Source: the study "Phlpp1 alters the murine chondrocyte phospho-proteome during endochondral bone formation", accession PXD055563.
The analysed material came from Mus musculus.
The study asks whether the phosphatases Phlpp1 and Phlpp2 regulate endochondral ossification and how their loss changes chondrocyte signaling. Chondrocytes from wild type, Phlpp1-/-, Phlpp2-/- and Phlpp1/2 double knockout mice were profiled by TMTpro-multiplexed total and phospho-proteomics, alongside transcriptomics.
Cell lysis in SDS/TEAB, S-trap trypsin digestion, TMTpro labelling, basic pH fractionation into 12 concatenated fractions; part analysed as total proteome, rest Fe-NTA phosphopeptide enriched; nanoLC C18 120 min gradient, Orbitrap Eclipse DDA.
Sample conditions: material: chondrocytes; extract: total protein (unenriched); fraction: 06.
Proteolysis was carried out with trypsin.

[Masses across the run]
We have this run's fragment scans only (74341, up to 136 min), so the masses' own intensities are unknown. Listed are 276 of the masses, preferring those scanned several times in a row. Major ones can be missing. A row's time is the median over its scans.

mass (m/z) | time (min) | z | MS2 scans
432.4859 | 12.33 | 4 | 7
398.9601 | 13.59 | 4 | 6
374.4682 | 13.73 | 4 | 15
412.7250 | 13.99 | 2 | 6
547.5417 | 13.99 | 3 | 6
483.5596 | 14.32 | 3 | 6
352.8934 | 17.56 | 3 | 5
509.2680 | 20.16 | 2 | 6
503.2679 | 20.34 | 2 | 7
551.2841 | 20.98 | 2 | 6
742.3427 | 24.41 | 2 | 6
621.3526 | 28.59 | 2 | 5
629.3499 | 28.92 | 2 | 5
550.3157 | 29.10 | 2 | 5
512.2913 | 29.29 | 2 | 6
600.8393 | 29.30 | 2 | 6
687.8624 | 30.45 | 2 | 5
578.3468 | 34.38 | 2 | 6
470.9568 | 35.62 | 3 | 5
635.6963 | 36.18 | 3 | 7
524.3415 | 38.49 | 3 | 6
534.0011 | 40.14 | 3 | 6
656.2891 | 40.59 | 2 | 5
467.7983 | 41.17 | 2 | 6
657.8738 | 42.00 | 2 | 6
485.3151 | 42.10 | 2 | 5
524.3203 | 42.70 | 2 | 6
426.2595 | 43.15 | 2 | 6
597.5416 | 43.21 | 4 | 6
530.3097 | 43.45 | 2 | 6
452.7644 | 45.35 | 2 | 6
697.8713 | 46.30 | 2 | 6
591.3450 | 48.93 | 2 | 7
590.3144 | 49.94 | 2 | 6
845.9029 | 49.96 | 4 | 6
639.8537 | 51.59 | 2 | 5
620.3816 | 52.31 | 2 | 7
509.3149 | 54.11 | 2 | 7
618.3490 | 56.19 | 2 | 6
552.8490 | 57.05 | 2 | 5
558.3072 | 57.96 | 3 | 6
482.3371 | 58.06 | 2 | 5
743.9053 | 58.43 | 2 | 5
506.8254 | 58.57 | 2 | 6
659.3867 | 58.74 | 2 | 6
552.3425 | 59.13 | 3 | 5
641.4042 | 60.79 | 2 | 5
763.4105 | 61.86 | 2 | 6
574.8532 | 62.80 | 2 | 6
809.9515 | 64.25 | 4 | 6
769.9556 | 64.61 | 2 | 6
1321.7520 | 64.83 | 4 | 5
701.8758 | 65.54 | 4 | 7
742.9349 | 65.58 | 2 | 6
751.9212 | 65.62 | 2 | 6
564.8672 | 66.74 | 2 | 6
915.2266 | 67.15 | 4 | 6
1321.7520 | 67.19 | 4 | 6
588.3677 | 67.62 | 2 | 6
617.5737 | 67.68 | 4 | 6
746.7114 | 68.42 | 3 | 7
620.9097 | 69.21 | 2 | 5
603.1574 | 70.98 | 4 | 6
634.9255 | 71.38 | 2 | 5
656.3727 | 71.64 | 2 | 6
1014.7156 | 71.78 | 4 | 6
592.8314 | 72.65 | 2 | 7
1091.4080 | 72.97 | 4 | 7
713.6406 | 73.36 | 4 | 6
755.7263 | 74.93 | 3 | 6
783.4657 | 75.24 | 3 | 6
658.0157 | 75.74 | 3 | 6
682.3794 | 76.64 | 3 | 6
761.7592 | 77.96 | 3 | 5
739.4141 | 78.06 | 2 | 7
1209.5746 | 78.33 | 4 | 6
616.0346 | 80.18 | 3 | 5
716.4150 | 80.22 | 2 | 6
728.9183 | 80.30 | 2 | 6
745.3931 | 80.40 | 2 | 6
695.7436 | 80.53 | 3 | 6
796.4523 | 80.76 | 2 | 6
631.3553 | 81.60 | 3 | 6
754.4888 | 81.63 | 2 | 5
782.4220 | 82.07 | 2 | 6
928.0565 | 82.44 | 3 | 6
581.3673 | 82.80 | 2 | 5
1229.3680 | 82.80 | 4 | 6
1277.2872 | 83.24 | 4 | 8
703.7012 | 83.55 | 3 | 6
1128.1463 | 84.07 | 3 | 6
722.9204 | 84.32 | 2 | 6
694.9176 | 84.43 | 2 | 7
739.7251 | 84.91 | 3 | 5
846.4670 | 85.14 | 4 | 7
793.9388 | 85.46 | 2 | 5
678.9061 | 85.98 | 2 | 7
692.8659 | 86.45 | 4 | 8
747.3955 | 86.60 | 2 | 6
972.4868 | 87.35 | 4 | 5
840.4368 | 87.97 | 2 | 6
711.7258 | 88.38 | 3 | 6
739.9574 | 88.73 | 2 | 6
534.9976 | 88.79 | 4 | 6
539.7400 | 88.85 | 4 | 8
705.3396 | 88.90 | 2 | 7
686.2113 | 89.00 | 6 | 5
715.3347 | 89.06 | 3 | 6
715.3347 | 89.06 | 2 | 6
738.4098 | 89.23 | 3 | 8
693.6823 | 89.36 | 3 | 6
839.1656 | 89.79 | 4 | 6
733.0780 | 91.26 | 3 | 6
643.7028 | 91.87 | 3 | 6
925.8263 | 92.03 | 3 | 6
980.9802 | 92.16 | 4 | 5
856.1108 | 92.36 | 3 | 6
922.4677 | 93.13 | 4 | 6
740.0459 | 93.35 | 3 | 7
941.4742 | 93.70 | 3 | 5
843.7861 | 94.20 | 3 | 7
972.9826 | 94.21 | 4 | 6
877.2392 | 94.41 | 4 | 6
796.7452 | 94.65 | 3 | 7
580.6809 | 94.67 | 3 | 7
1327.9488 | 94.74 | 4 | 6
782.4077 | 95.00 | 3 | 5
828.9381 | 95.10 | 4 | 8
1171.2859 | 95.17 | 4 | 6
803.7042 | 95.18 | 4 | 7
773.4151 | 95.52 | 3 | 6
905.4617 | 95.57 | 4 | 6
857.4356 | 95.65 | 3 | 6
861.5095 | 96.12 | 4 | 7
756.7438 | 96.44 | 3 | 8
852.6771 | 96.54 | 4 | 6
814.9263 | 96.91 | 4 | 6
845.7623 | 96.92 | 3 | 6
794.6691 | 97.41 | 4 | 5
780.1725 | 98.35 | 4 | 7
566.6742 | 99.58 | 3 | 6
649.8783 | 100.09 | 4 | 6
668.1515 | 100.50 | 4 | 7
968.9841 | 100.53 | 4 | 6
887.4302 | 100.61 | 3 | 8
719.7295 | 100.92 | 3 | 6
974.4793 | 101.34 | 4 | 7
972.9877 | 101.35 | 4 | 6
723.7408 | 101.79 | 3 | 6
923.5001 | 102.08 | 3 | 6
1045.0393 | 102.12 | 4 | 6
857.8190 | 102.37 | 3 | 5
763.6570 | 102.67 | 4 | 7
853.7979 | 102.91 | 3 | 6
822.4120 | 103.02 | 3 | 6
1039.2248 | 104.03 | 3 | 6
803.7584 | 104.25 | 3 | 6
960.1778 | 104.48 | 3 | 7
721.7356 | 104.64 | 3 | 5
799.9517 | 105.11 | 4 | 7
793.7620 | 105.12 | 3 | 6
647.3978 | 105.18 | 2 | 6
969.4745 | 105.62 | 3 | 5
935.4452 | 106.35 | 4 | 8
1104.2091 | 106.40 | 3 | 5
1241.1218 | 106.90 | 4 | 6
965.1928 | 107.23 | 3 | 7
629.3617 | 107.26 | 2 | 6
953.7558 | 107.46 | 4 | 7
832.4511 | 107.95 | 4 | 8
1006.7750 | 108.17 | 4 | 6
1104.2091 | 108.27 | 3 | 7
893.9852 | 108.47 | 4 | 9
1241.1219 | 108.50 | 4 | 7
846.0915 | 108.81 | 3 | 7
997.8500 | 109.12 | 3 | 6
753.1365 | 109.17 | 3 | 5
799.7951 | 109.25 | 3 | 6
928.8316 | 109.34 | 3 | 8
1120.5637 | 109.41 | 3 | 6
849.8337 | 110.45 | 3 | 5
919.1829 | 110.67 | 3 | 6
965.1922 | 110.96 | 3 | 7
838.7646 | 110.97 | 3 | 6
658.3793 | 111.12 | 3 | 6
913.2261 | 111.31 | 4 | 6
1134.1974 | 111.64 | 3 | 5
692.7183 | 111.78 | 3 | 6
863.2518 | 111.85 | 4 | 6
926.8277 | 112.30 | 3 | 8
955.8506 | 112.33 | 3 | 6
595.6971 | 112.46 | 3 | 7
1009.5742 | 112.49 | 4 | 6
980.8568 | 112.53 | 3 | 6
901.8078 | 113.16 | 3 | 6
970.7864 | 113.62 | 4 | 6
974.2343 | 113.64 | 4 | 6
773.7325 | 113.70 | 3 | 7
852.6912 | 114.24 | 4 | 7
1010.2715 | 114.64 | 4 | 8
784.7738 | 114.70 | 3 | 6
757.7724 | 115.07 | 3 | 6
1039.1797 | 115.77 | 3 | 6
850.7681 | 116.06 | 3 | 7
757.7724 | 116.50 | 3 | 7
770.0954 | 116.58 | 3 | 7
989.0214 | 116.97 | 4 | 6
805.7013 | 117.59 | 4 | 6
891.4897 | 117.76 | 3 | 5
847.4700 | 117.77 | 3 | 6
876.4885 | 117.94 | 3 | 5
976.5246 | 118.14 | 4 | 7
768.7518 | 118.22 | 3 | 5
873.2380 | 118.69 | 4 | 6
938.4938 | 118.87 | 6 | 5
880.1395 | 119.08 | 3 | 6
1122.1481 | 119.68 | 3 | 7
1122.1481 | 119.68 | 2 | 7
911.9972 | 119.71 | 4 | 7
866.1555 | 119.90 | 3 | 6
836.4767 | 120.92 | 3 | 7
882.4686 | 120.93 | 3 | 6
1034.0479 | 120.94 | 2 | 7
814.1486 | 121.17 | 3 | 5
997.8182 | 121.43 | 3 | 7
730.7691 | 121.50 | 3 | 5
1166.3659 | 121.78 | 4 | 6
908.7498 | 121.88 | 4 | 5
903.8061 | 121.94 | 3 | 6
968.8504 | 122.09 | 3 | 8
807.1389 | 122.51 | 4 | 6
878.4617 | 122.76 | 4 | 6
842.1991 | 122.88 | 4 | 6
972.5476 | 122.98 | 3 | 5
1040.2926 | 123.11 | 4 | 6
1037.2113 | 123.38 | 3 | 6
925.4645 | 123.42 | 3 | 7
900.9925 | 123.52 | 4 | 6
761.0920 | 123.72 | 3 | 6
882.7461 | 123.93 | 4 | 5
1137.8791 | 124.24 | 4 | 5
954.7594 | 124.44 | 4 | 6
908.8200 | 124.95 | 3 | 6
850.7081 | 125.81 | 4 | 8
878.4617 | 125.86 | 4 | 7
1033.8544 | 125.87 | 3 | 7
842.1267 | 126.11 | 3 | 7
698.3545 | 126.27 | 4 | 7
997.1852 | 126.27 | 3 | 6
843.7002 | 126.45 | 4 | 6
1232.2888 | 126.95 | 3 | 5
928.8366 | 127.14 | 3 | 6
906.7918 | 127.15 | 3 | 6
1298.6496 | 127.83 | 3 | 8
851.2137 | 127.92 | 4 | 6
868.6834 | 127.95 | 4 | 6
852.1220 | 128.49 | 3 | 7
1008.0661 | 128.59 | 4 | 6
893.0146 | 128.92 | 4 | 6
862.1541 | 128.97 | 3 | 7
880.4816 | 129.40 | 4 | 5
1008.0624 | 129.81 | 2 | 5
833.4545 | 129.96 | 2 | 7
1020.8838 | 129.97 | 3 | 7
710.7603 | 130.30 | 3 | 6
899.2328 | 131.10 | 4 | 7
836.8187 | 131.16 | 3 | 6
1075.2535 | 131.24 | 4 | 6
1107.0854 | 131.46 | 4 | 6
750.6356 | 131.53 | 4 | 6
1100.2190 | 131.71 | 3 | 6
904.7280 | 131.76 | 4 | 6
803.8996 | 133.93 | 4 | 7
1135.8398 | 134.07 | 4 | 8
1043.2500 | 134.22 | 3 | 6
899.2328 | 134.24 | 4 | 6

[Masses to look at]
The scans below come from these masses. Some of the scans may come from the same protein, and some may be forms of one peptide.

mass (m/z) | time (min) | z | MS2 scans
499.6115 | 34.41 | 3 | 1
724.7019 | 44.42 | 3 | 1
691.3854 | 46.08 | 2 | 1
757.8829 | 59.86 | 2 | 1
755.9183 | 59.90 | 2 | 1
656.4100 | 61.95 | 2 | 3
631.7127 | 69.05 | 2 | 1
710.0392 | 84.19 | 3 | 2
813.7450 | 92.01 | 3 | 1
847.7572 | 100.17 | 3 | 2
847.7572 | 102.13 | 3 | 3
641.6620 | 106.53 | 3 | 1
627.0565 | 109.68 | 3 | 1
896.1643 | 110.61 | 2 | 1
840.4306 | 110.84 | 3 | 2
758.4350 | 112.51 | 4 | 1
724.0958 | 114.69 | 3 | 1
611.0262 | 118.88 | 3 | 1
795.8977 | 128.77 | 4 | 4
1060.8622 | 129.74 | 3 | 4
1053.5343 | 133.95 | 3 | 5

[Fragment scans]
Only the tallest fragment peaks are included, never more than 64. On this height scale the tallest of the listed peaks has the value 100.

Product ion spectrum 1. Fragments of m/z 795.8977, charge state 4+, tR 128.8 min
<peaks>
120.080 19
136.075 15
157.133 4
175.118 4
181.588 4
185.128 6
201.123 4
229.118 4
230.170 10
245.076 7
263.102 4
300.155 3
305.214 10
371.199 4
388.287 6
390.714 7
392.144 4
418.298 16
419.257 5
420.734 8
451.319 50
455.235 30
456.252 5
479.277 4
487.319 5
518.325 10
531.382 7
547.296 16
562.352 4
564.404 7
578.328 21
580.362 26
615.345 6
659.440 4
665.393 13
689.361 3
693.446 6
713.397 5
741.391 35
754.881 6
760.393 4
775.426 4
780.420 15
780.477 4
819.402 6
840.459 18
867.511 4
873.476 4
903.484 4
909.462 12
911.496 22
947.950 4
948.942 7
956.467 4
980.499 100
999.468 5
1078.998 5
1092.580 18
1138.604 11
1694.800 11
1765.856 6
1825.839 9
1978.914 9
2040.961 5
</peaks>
Hits:
1. [TMTpro]-LC[Carbamidomethyl]YVALDFEQEMATAASSSSLEK[TMTpro] with a sodium ion in place of a proton (+21.982 Da); the site is not settled (confidence 90%)
Protein: Actin, cytoplasmic 2 (Actg1, P63260) (or a close relative)
Fragment ions:
120.08,imm(F)
136.08,imm(Y)
157.13,internal-AL-CO
185.13,internal-AL
201.12,internal-SL
229.12,internal-LD
263.10,internal-DF
300.16,internal-ALD
305.21,tag ion
392.14,internal-DFE
418.30,b1
451.32,y1
562.35,y2-H2O
578.33,b2
580.36,y2
693.45,y3
713.40,a3
741.39,b3
780.48,y4
819.40,y13 2+
840.46,b4
867.51,y5
911.50,b5
947.95,y15 2+
1079.00,y17 2+
1694.80,b11
1765.86,y14
1825.84,b12

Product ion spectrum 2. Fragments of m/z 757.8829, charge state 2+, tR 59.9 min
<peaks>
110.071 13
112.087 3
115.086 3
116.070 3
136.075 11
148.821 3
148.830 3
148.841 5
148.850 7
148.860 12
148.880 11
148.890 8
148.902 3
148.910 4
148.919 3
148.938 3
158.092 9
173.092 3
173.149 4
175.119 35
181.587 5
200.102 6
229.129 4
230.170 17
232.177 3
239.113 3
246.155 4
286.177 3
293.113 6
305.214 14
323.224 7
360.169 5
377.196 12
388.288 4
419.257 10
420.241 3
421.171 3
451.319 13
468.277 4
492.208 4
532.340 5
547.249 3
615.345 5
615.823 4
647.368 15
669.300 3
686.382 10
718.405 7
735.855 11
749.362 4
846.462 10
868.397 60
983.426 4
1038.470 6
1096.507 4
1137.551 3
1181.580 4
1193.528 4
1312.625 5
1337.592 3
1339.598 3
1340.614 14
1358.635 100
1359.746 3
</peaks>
Hits:
1. [TMTpro]-NLDAQYEMAR (confidence 99%)
Protein: Arginine/serine-rich coiled-coil protein 2 (Rsrc2, A2RTL5)
Fragment ions:
112.09,imm(R-NH3)
136.08,imm(Y)
158.09,y1-NH3
175.12,y1
229.13,y2-NH3
246.16,y2
305.21,tag ion
360.17,y3-NH3
377.20,y3
419.26,b1
421.17,internal-QYE
492.21,internal-AQYE
532.34,b2
647.37,b3
669.30,y5
718.41,b4
749.36,prec-NH3 2+
846.46,b5
868.40,y7
983.43,y8
1096.51,y9

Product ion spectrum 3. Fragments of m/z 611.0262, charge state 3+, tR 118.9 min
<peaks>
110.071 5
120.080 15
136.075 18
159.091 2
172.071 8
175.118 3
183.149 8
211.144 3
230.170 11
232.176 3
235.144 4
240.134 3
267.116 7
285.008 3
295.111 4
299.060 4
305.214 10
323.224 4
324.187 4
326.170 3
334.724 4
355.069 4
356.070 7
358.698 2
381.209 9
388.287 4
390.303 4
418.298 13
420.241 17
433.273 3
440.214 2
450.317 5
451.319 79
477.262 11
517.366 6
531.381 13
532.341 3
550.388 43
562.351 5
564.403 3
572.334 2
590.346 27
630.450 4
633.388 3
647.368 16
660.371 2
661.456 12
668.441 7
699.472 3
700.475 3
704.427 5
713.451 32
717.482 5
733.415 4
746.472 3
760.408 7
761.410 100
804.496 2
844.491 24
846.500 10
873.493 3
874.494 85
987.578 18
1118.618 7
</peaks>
Hits:
1. [TMTpro]-N[Deamidated]GIGNLLMYVK[TMTpro] (confidence 99%)
Protein: Conserved oligomeric Golgi complex subunit 1 (Cog1, Q9Z160)
Fragment ions:
136.08,imm(Y)
172.07,internal-GN
267.12,internal-MY-CO
295.11,internal-MY
305.21,tag ion
420.24,b1
451.32,y1
477.26,b2
550.39,y2
562.35,a3
572.33,b3-H2O
590.35,b3
647.37,b4
713.45,y3
733.42,a5
761.41,b5
844.49,y4
846.50,a6
874.49,b6
987.58,b7
1118.62,b8

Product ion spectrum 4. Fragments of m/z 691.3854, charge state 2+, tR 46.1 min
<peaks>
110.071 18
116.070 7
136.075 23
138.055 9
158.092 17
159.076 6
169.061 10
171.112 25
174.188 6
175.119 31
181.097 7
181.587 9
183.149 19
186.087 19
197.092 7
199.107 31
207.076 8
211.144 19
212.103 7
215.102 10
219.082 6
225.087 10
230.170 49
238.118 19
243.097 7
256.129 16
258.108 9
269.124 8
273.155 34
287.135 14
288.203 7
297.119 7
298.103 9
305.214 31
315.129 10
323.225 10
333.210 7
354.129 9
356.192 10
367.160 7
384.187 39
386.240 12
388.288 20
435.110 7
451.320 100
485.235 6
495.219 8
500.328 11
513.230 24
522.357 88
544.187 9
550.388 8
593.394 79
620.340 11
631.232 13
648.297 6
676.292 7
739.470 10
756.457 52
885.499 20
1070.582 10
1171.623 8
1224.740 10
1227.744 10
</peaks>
Hits:
1. IPTGQEYAAK[TMTpro] (confidence 99%)
Protein: Calcium/calmodulin-dependent protein kinase type II subunit delta (Camk2d, Q6PHZ2)
Fragment ions:
136.08,imm(Y)
183.15,a2
211.14,b2
238.12,internal-PTG-H2O
256.13,internal-PTG
269.12,internal-TGQ-H2O
287.14,internal-TGQ
297.12,internal-GQE-H2O
305.21,tag ion
315.13,internal-GQE
384.19,internal-PTGQ
451.32,y1
513.23,internal-PTGQE
522.36,y2
593.39,y3
676.29,internal-PTGQEY
756.46,y4
885.50,y5
1070.58,y7
1171.62,y8

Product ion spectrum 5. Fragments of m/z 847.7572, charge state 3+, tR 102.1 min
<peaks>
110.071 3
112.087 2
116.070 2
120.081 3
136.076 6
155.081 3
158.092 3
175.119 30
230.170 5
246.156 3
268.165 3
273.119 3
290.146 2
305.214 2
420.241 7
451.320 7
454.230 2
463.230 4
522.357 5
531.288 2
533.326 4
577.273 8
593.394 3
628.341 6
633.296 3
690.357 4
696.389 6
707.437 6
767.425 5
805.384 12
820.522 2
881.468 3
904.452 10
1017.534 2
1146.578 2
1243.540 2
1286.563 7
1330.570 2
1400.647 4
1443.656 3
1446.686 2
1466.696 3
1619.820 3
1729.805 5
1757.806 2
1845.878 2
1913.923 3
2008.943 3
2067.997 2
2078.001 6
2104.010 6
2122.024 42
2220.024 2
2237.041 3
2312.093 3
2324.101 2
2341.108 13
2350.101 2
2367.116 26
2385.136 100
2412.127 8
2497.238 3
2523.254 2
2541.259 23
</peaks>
Hits: unknown

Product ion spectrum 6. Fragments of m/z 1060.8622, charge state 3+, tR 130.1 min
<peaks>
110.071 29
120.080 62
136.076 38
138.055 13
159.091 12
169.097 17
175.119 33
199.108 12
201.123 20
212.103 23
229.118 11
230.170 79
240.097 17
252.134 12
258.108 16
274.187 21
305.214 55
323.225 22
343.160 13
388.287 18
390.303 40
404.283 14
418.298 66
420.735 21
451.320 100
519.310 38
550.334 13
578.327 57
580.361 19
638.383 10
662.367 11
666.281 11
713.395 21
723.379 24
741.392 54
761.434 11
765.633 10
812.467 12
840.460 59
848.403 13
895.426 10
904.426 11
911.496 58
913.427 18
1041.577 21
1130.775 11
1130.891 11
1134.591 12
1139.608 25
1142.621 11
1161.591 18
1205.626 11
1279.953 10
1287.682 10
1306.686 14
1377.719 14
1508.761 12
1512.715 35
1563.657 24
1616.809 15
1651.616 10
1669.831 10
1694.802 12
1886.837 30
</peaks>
Hits: unassigned

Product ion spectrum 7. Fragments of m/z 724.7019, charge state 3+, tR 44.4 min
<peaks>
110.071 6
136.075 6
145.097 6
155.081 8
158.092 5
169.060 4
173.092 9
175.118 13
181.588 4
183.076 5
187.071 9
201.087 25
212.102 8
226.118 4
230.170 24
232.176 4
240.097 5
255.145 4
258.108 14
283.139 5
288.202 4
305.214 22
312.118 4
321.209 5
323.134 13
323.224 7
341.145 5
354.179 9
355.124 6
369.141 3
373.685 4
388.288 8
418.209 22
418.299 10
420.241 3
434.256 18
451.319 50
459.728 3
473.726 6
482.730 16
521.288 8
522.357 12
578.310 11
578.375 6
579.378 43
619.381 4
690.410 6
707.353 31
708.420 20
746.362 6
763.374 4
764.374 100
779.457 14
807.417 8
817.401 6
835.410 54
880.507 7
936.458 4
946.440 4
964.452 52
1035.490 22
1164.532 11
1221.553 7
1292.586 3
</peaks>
Hits:
1. [TMTpro]-ESGEGAEAEGATAEGAK[TMTpro] (confidence 99%)
Protein: Myristoylated alanine-rich C-kinase substrate (Marcks, P26645)
Fragment ions:
145.10,internal-AT-CO
155.08,internal-AT-H2O
169.06,internal-GE-H2O
173.09,internal-AT
183.08,internal-AE-H2O
187.07,internal-GE
201.09,internal-AE
240.10,internal-EGA-H2O
258.11,internal-EGA
305.21,tag ion
434.26,b1
451.32,y1
521.29,b2
522.36,y2
578.31,b3
579.38,y3
690.41,y4-H2O
707.35,b4
708.42,y4
746.36,b5-H2O
764.37,b5
779.46,y5
807.42,a6
817.40,b6-H2O
835.41,b6
880.51,y6
936.46,a7
946.44,b7-H2O
964.45,b7
1035.49,b8
1164.53,b9
1221.55,b10
1292.59,b11

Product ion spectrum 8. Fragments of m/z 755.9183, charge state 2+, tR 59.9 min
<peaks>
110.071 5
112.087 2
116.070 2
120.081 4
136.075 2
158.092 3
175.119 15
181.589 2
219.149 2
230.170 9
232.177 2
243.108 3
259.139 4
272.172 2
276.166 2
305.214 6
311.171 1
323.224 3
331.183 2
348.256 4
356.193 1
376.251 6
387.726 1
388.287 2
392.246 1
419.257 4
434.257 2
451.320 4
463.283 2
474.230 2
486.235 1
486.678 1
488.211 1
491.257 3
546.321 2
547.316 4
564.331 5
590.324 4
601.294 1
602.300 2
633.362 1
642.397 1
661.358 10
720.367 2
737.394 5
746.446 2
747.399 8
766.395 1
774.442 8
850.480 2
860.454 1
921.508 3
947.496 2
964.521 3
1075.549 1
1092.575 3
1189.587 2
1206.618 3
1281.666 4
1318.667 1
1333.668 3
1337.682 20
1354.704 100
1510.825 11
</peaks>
Hits:
1. [TMTpro]-NQNIFVSQTR (confidence 99%)
Protein: RNA-binding protein 28 (Rbm28, Q8CGC6)
Fragment ions:
112.09,imm(R-NH3)
120.08,imm(F)
158.09,y1-NH3
175.12,y1
259.14,y2-NH3
276.17,y2
305.21,tag ion
356.19,internal-QNI
419.26,b1
474.23,y4-NH3
491.26,y4
547.32,b2
590.32,y5
633.36,a3
661.36,b3
720.37,y6-NH3
737.39,y6
746.45,a4
747.40,prec-NH3 2+
774.44,b4
850.48,y7
921.51,b5
947.50,y8-NH3
964.52,y8
1075.55,y9-NH3
1092.58,y9
1510.83,prec

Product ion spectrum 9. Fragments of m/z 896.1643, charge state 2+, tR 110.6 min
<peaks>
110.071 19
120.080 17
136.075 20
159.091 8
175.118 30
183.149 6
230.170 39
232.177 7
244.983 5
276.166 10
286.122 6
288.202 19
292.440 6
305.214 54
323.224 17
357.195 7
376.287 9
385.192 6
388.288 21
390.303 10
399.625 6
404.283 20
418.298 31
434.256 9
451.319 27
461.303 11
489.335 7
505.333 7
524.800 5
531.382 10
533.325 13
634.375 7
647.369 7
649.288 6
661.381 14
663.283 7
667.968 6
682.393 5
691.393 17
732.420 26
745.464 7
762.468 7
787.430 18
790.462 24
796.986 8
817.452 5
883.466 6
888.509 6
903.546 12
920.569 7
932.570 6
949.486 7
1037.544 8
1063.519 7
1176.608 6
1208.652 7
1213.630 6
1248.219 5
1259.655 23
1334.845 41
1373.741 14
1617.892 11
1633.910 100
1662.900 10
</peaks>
Hits: not identified

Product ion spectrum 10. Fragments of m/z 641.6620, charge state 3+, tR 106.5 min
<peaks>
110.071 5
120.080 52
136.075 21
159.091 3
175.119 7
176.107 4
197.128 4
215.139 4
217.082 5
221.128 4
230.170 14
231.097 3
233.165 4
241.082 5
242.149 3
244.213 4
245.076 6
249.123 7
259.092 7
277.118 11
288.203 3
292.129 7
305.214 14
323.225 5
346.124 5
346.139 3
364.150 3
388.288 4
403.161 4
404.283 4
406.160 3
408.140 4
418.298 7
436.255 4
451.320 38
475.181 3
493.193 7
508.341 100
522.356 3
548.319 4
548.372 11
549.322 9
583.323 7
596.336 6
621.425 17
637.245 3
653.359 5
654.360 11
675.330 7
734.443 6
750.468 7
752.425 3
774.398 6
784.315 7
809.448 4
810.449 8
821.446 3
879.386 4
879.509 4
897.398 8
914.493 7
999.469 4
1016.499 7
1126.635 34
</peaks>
Hits:
1. FTDEYQLFEELGK[TMTpro] (confidence 99%)
Protein: Calcium/calmodulin-dependent protein kinase type II subunit delta (Camk2d, Q6PHZ2)
Fragment ions:
120.08,imm(F)
136.08,imm(Y)
217.08,internal-TD
221.13,a2
231.10,internal-EE-CO
241.08,internal-EE-H2O
242.15,internal-QL
245.08,internal-DE
249.12,b2
259.09,internal-EE
277.12,internal-FE
292.13,internal-YQ
305.21,tag ion
346.12,internal-TDE
346.14,b3-H2O
364.15,b3
406.16,internal-FEE
408.14,internal-DEY
451.32,y1
475.18,b4-H2O
493.19,b4
508.34,y2
621.43,y3
750.47,y4
784.32,b6
879.39,b7-H2O
879.51,y5
897.40,b7

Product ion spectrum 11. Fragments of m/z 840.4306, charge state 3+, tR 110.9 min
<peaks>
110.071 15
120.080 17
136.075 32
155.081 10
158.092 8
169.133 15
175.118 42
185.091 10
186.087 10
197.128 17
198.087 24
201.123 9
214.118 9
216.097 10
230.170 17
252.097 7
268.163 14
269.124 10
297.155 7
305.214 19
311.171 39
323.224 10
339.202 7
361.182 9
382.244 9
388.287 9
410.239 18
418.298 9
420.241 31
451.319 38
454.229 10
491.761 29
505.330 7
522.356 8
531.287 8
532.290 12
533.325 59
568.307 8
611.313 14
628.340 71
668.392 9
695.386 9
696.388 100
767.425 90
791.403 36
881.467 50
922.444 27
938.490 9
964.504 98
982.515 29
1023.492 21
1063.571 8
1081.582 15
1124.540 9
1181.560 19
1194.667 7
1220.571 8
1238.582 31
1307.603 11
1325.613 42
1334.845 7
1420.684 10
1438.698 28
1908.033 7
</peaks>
Hits:
1. [TMTpro]-DLYANTVLSGGTTMYPGIADR (confidence 50%)
2. [TMTpro]-DLYANTVLSGGTTMYPGLADR (confidence 50%)
Protein: Actin, cytoplasmic 2 (Actg1, P63260) (or a close relative)
Fragment ions, taking the likeliest candidate:
136.08,imm(Y)
155.08,internal-PG
158.09,y1-NH3
175.12,y1
186.09,internal-AN
198.09,internal-NT-H2O
201.12,internal-TV
216.10,internal-NT
268.16,internal-PGI
305.21,tag ion
339.20,internal-PGIA
361.18,y3
420.24,b1
454.23,internal-PGIAD
505.33,a2
531.29,y5
533.33,b2
611.31,y6-NH3
628.34,y6
668.39,a3
696.39,b3
767.43,b4
791.40,y7
881.47,b5
922.44,y8
964.50,b6-H2O
982.52,b6
1023.49,y9
1063.57,b7-H2O
1081.58,b7
1124.54,y10
1181.56,y11
1194.67,b8
1220.57,y12-H2O
1238.58,y12
1307.60,y13-H2O
1325.61,y13
1420.68,y14-H2O
1438.70,y14

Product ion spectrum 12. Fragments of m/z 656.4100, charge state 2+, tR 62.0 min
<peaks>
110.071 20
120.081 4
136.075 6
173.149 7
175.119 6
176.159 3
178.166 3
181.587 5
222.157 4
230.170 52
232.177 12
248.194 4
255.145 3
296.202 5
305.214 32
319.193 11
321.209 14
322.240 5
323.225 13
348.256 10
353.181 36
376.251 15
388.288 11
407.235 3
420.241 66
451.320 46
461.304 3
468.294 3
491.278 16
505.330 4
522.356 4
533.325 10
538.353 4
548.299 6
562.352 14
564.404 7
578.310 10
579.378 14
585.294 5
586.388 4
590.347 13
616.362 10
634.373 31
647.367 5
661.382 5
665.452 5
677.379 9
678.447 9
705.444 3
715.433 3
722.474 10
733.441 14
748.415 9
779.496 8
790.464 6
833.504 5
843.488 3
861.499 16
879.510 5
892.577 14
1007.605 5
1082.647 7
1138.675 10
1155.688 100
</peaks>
Hits:
1. [TMTpro]-DAVGTLK[TMTpro] (confidence 99%)
Protein: Lysine-specific demethylase 3B (Kdm3b, Q6ZPY7)
Fragment ions:
305.21,tag ion
420.24,b1
451.32,y1
491.28,b2
562.35,a3
564.40,y2
590.35,b3
647.37,b4
665.45,y3
705.44,y4-NH3
722.47,y4
748.42,b5
833.50,a6
843.49,b6-H2O
861.50,b6
892.58,y6

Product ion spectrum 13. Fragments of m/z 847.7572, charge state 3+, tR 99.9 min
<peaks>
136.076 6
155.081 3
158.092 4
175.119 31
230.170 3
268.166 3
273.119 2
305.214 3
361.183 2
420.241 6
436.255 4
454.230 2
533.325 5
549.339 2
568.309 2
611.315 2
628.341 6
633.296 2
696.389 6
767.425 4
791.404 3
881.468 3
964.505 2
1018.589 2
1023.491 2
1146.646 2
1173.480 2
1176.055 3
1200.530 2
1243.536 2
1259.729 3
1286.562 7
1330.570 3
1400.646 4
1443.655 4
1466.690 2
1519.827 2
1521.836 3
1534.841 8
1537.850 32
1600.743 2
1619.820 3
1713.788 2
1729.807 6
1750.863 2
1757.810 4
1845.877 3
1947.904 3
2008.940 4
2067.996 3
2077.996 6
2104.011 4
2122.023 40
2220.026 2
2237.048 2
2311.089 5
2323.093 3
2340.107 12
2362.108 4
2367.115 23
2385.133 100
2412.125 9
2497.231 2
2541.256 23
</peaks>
Hits: no confident match

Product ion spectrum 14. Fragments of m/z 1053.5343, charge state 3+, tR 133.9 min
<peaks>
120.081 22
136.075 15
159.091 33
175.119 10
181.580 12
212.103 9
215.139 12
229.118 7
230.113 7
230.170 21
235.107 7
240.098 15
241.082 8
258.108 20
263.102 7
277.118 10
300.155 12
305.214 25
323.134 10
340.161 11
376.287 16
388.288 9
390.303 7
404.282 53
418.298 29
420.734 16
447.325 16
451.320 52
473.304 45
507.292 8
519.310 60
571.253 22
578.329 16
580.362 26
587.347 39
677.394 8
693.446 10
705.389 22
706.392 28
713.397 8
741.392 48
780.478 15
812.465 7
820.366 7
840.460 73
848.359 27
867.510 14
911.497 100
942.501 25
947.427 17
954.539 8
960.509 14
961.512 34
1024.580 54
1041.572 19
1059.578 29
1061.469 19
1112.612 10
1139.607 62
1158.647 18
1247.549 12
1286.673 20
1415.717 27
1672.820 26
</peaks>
Compared with scan 1, this peptide measures about 21.98 Da lighter. The peaks in common include that scan's b3, b4, b5, y1, y2, y3, y4 and y5. Moved by the same mass: that scan's b11 to 1672.82.
Hits:
1. [TMTpro]-LC[Carbamidomethyl]YVALDFEQEMATAASSSSLEK[TMTpro] (confidence 99%)
Protein: Actin, cytoplasmic 2 (Actg1, P63260) (or a close relative)
Fragment ions:
120.08,imm(F)
136.08,imm(Y)
212.10,internal-AAS-H2O
229.12,internal-LD
230.11,internal-AAS
235.11,internal-DF-CO
240.10,internal-EQ-H2O
258.11,internal-EQ
263.10,internal-DF
277.12,internal-FE
300.16,internal-ALD
305.21,tag ion
390.30,a1
418.30,b1
451.32,y1
578.33,b2
580.36,y2
693.45,y3
713.40,a3
741.39,b3
780.48,y4
812.47,a4
840.46,b4
867.51,y5
911.50,b5
954.54,y6
1024.58,b6
1041.57,y7
1112.61,y8
1139.61,b7
1286.67,b8
1415.72,b9
1672.82,b11

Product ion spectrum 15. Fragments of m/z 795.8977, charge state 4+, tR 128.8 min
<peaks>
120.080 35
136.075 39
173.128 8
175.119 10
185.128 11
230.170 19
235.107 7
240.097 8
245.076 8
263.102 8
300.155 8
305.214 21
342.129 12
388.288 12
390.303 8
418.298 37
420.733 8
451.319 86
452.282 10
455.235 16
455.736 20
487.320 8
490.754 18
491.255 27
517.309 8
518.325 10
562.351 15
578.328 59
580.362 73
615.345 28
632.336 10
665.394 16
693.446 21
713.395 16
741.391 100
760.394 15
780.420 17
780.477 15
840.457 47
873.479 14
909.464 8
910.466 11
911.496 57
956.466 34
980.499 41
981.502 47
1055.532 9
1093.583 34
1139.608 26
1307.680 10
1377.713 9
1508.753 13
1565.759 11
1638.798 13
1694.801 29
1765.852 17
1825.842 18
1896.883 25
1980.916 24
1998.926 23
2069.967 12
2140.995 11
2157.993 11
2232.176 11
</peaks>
Same precursor as scan 1 and at about the same time. A modification may sit on another residue here, which would move the fragments between the two sites. Recurring here: scan 1's b4, b5, b11, b12, y1, y2, y3 and y4.
Hits:
1. [TMTpro]-LC[Carbamidomethyl]YVALDFEQEMATAASSSSLEK[TMTpro], carrying a sodium ion in place of a proton (+21.982 Da) at an undetermined site (confidence 90%)
Protein: Actin, cytoplasmic 2 (Actg1, P63260) (or a close relative)
Fragment ions:
120.08,imm(F)
136.08,imm(Y)
185.13,internal-AL
235.11,internal-DF-CO
263.10,internal-DF
300.16,internal-ALD
305.21,tag ion
390.30,a1
418.30,b1
451.32,y1
562.35,y2-H2O
578.33,b2
580.36,y2
693.45,y3
713.40,a3
741.39,b3
780.48,y4
840.46,b4
911.50,b5
1139.61,b7
1565.76,b10
1694.80,b11
1825.84,b12
1896.88,b13
1980.92,b14-NH3

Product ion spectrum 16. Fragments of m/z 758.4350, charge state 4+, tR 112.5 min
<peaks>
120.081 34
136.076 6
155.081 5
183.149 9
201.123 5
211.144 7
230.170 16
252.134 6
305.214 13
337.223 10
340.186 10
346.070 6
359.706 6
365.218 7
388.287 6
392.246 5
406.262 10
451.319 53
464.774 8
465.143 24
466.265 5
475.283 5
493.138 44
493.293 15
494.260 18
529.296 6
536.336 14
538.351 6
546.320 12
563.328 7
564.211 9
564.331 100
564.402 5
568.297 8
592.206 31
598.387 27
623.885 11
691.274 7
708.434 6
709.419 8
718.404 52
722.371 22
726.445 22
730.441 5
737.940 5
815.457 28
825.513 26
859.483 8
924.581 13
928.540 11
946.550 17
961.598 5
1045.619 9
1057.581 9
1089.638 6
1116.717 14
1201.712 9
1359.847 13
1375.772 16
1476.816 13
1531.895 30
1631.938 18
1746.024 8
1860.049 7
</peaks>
Hits:
1. [TMTpro]-STAPGPLELDLTGDLESFK[TMTpro]K[TMTpro] (confidence 98%)
Protein: Rho GDP-dissociation inhibitor 1 (Arhgdia, Q99PT1)
Fragment ions:
120.08,imm(F)
155.08,internal-PG
183.15,internal-PL-CO
211.14,internal-PL
252.13,internal-PGP
305.21,tag ion
340.19,internal-PLE
365.22,internal-PGPL
392.25,b1
451.32,y1
475.28,b2-H2O
493.29,b2
494.26,internal-PGPLE
536.34,a3
546.32,b3-H2O
564.33,b3
568.30,internal-PLELD
623.89,y5 2+
718.40,b5
737.94,y7 2+
815.46,b6
928.54,b7
1057.58,b8
1359.85,y6
1531.90,y8
1746.02,y10

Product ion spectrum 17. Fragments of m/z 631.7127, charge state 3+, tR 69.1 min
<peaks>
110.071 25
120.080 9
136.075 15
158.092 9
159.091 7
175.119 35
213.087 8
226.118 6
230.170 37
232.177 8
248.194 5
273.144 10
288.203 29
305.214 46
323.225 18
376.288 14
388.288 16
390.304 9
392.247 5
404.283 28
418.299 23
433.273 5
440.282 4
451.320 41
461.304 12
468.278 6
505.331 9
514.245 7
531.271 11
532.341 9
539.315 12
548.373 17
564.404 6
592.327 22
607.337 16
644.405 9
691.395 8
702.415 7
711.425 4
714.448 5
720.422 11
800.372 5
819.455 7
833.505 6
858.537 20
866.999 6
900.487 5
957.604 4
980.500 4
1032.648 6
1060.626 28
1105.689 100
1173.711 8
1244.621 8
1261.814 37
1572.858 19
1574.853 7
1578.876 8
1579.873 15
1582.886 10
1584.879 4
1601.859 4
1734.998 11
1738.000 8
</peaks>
Hits:
1. [TMTpro]-SSGALLPK[TMTpro]PQMR (confidence 99%)
Protein: Cytochrome c oxidase subunit 6C (Cox6c, Q9CPQ1)
Fragment ions:
158.09,y1-NH3
175.12,y1
305.21,tag ion
392.25,b1
514.25,y4-NH3
531.27,y4
607.34,b4
702.42,b5-H2O
720.42,b5
833.51,b6
1060.63,y6
1173.71,y7

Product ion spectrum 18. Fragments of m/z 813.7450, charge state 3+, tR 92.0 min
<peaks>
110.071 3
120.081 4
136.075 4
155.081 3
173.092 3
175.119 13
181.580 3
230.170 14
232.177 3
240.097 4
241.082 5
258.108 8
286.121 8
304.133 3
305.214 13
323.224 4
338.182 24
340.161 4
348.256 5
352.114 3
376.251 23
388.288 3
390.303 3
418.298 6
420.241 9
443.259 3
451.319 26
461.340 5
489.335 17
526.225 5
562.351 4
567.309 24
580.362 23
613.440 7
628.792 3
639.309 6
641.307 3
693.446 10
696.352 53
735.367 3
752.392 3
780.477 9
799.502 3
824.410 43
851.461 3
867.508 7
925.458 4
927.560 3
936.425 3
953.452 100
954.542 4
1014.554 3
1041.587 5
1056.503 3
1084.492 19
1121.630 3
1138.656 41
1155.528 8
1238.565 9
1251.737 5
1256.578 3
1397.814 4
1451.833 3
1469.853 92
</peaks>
Compared with scan 14, this peptide measures about 719.37 Da lighter. Recurring here: scan 14's y1, y2, y3, y4, y5 and y6. Shifted by that mass: scan 14's b7 to 420.24 (b1 here), b8 to 567.31 (b2 here), b9 to 696.35 (b3 here), b11 to 953.45 (b5 here).
Hits:
1. [TMTpro]-DFEQEMATAASSSSLEK[TMTpro] (confidence 99%)
Protein: Actin, cytoplasmic 2 (Actg1, P63260) (or a close relative)
Fragment ions:
120.08,imm(F)
155.08,internal-AT-H2O
173.09,internal-AT
240.10,internal-EQ-H2O
258.11,internal-EQ
286.12,internal-MAT-H2O
304.13,internal-MAT
305.21,tag ion
420.24,b1
451.32,y1
562.35,y2-H2O
567.31,b2
580.36,y2
693.45,y3
696.35,b3
780.48,y4
824.41,b4
867.51,y5
925.46,a5
936.43,b5-NH3
953.45,b5
954.54,y6
1056.50,a6
1084.49,b6
1155.53,b7
1238.57,b8-H2O
1256.58,b8

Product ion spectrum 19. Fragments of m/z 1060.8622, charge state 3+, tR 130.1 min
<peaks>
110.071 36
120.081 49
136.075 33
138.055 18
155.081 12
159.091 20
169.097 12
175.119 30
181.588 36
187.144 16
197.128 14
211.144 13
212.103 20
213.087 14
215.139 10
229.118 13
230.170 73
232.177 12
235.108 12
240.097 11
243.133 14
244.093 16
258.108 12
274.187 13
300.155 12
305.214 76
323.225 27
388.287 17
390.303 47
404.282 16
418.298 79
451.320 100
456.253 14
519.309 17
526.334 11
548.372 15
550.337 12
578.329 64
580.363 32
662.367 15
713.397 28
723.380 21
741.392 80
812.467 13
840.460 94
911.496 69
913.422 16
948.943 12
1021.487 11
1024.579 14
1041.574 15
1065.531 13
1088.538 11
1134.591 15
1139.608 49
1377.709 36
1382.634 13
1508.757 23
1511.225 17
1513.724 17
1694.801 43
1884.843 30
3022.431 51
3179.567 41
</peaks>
Hits: unassigned

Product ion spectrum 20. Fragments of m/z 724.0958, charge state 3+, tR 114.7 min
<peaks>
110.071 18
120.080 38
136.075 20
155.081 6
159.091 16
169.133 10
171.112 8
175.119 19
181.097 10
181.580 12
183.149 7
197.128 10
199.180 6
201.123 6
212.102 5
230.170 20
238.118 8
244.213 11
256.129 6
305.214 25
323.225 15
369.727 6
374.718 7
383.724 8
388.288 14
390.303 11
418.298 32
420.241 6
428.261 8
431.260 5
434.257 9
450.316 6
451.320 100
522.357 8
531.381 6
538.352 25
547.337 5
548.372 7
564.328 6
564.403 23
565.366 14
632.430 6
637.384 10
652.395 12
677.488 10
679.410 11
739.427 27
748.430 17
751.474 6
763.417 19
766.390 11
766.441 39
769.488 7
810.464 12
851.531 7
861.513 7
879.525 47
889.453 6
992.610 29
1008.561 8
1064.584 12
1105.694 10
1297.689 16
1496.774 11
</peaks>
Hits:
1. [TMTpro]-LFNSLLLGPTASNSK[TMTpro] (confidence 99%)
Protein: Lysine-specific demethylase 3B (Kdm3b, Q6ZPY7)
Fragment ions:
120.08,imm(F)
155.08,internal-GP
171.11,internal-LG
201.12,internal-SL
238.12,internal-GPT-H2O
256.13,internal-GPT
305.21,tag ion
390.30,a1
418.30,b1
451.32,y1
538.35,y2
565.37,b2
652.40,y3
679.41,b3
739.43,y4
748.43,b4-H2O
766.44,b4
810.46,y5
851.53,a5
861.51,b5-H2O
879.53,b5
992.61,b6
1008.56,y7
1105.69,b7

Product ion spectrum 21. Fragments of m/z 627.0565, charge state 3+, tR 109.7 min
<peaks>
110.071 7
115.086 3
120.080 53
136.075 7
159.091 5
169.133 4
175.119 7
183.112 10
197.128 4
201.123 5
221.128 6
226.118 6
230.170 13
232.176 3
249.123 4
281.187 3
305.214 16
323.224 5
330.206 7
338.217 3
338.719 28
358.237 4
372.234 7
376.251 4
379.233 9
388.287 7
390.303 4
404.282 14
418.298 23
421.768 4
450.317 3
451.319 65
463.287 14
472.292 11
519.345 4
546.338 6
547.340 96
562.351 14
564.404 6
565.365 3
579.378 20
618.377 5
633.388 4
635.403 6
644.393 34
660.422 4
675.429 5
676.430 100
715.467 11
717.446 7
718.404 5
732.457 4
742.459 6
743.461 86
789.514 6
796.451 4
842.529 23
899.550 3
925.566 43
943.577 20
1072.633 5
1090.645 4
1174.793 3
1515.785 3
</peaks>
Hits:
1. [TMTpro]-LEPVVTFLPQK[TMTpro] (confidence 99%)
Protein: Telomerase Cajal body protein 1 (Wrap53, Q8VC51)
Fragment ions:
120.08,imm(F)
169.13,internal-PV-CO
183.11,internal-VT-H2O
197.13,internal-PV
201.12,internal-VT
221.13,internal-TF-CO
226.12,internal-PQ
249.12,internal-TF
305.21,tag ion
330.21,y3-NH3 2+
338.72,y3 2+
390.30,a1
418.30,b1
451.32,y1
519.35,a2
547.34,b2
562.35,y2-NH3
579.38,y2
644.39,b3
676.43,y3
715.47,a4
743.46,b4
789.51,y4
842.53,b5
925.57,b6-H2O
943.58,b6
1072.63,b7-H2O
1090.65,b7

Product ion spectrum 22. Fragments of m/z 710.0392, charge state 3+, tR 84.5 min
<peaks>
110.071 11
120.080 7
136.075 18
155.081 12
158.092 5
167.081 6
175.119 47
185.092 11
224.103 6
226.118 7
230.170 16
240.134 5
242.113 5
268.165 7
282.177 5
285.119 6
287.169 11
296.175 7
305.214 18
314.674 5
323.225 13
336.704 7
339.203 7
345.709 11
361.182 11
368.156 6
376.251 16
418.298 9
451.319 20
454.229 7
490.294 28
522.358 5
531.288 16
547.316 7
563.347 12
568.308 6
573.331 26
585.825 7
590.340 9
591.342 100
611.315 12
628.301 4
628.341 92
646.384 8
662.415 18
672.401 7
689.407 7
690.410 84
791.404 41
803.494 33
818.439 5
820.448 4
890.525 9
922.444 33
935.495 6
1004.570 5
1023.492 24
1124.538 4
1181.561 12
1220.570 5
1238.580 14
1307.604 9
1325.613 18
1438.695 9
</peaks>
Hits:
1. [TMTpro]-ANTVLSGGTTMYPGIADR (confidence 50%)
2. [TMTpro]-ANTVLSGGTTMYPGLADR (confidence 50%)
Protein: Actin, cytoplasmic 2 (Actg1, P63260) (or a close relative)
Fragment ions, taking the likeliest candidate:
136.08,imm(Y)
155.08,internal-PG
158.09,y1-NH3
175.12,y1
268.17,internal-PGI
305.21,tag ion
314.67,y6 2+
339.20,internal-PGIA
361.18,y3
376.25,b1
454.23,internal-PGIAD
490.29,b2
531.29,y5
563.35,a3
573.33,b3-H2O
591.34,b3
611.32,y6-NH3
628.34,y6
662.42,a4
672.40,b4-H2O
690.41,b4
791.40,y7
803.49,b5
890.53,b6
922.44,y8
1004.57,b8
1023.49,y9
1124.54,y10
1181.56,y11
1220.57,y12-H2O
1238.58,y12
1307.60,y13-H2O
1325.61,y13
1438.70,y14

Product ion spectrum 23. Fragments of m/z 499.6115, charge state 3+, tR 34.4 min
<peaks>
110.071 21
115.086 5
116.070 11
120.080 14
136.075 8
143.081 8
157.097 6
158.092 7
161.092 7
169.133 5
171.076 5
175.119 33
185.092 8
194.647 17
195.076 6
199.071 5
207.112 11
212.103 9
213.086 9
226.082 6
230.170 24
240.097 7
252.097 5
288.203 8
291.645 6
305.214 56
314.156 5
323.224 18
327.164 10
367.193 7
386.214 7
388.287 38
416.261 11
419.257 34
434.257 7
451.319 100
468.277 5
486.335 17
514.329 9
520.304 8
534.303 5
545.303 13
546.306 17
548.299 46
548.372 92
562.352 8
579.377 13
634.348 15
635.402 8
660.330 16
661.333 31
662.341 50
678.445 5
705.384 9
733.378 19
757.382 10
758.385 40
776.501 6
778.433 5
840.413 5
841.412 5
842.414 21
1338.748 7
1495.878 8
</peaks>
Hits:
1. [TMTpro]-NENAESPK[TMTpro] (confidence 98%)
Protein: RNA-binding protein 28 (Rbm28, Q8CGC6)
Fragment ions:
305.21,tag ion
419.26,b1
451.32,y1
520.30,a2
548.30,b2
548.37,y2
634.35,a3
635.40,y3
662.34,b3
705.38,a4
733.38,b4

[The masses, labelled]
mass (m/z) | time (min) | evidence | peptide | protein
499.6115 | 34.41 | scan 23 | [TMTpro]-NENAESPK[TMTpro] | Rbm28
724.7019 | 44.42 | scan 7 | [TMTpro]-ESGEGAEAEGATAEGAK[TMTpro] | Marcks
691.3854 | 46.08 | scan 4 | IPTGQEYAAK[TMTpro] | Camk2d
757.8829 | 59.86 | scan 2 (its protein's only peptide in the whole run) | [TMTpro]-NLDAQYEMAR | Rsrc2 (rests on one peptide)
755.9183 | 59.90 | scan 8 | [TMTpro]-NQNIFVSQTR | Rbm28
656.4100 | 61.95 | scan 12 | [TMTpro]-DAVGTLK[TMTpro] | Kdm3b
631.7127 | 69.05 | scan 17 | [TMTpro]-SSGALLPK[TMTpro]PQMR | Cox6c
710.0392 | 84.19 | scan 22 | [TMTpro]-ANTVLSGGTTMYPGIADR (I or L uncertain) | Actg1 (or a close relative)
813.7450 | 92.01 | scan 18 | [TMTpro]-DFEQEMATAASSSSLEK[TMTpro] | Actg1 (or a close relative)
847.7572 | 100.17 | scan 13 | unlabelled | -
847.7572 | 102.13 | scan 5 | unlabelled | -
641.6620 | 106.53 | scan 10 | FTDEYQLFEELGK[TMTpro] | Camk2d
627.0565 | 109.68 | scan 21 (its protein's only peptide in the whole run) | [TMTpro]-LEPVVTFLPQK[TMTpro] | Wrap53 (rests on one peptide)
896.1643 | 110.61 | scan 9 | unlabelled | -
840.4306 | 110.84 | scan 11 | [TMTpro]-DLYANTVLSGGTTMYPGIADR (I or L uncertain) | Actg1 (or a close relative)
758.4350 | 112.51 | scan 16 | [TMTpro]-STAPGPLELDLTGDLESFK[TMTpro]K[TMTpro] | Arhgdia
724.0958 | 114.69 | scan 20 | [TMTpro]-LFNSLLLGPTASNSK[TMTpro] | Kdm3b
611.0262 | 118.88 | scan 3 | [TMTpro]-N[Deamidated]GIGNLLMYVK[TMTpro] | Cog1
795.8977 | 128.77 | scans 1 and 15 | [TMTpro]-LC[Carbamidomethyl]YVALDFEQEMATAASSSSLEK[TMTpro] plus a sodium ion in place of a proton (+21.982 Da), site not determined | Actg1 (or a close relative)
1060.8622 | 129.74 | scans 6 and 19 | unlabelled | -
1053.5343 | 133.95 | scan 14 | [TMTpro]-LC[Carbamidomethyl]YVALDFEQEMATAASSSSLEK[TMTpro] | Actg1 (or a close relative)

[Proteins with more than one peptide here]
- Scans 1, 11, 14, 15, 18 and 22: 4 peptides of Actin, cytoplasmic 2 (Actg1, P63260). These scans cover residues 216-238 and 292-312 of its 375 residues. Each could also come from a close relative.
- Scans 4 and 10: 2 peptides of Calcium/calmodulin-dependent protein kinase type II subunit delta (Camk2d, Q6PHZ2). These scans cover residues 10-22 and 34-43 of its 499 residues.
- Scans 8 and 23: 2 peptides of RNA-binding protein 28 (Rbm28, Q8CGC6). These scans cover residues 92-99 and 469-478 of its 750 residues.
- Scans 12 and 20: 2 peptides of Lysine-specific demethylase 3B (Kdm3b, Q6ZPY7). These scans cover residues 1274-1288 and 1747-1753 of its 1762 residues.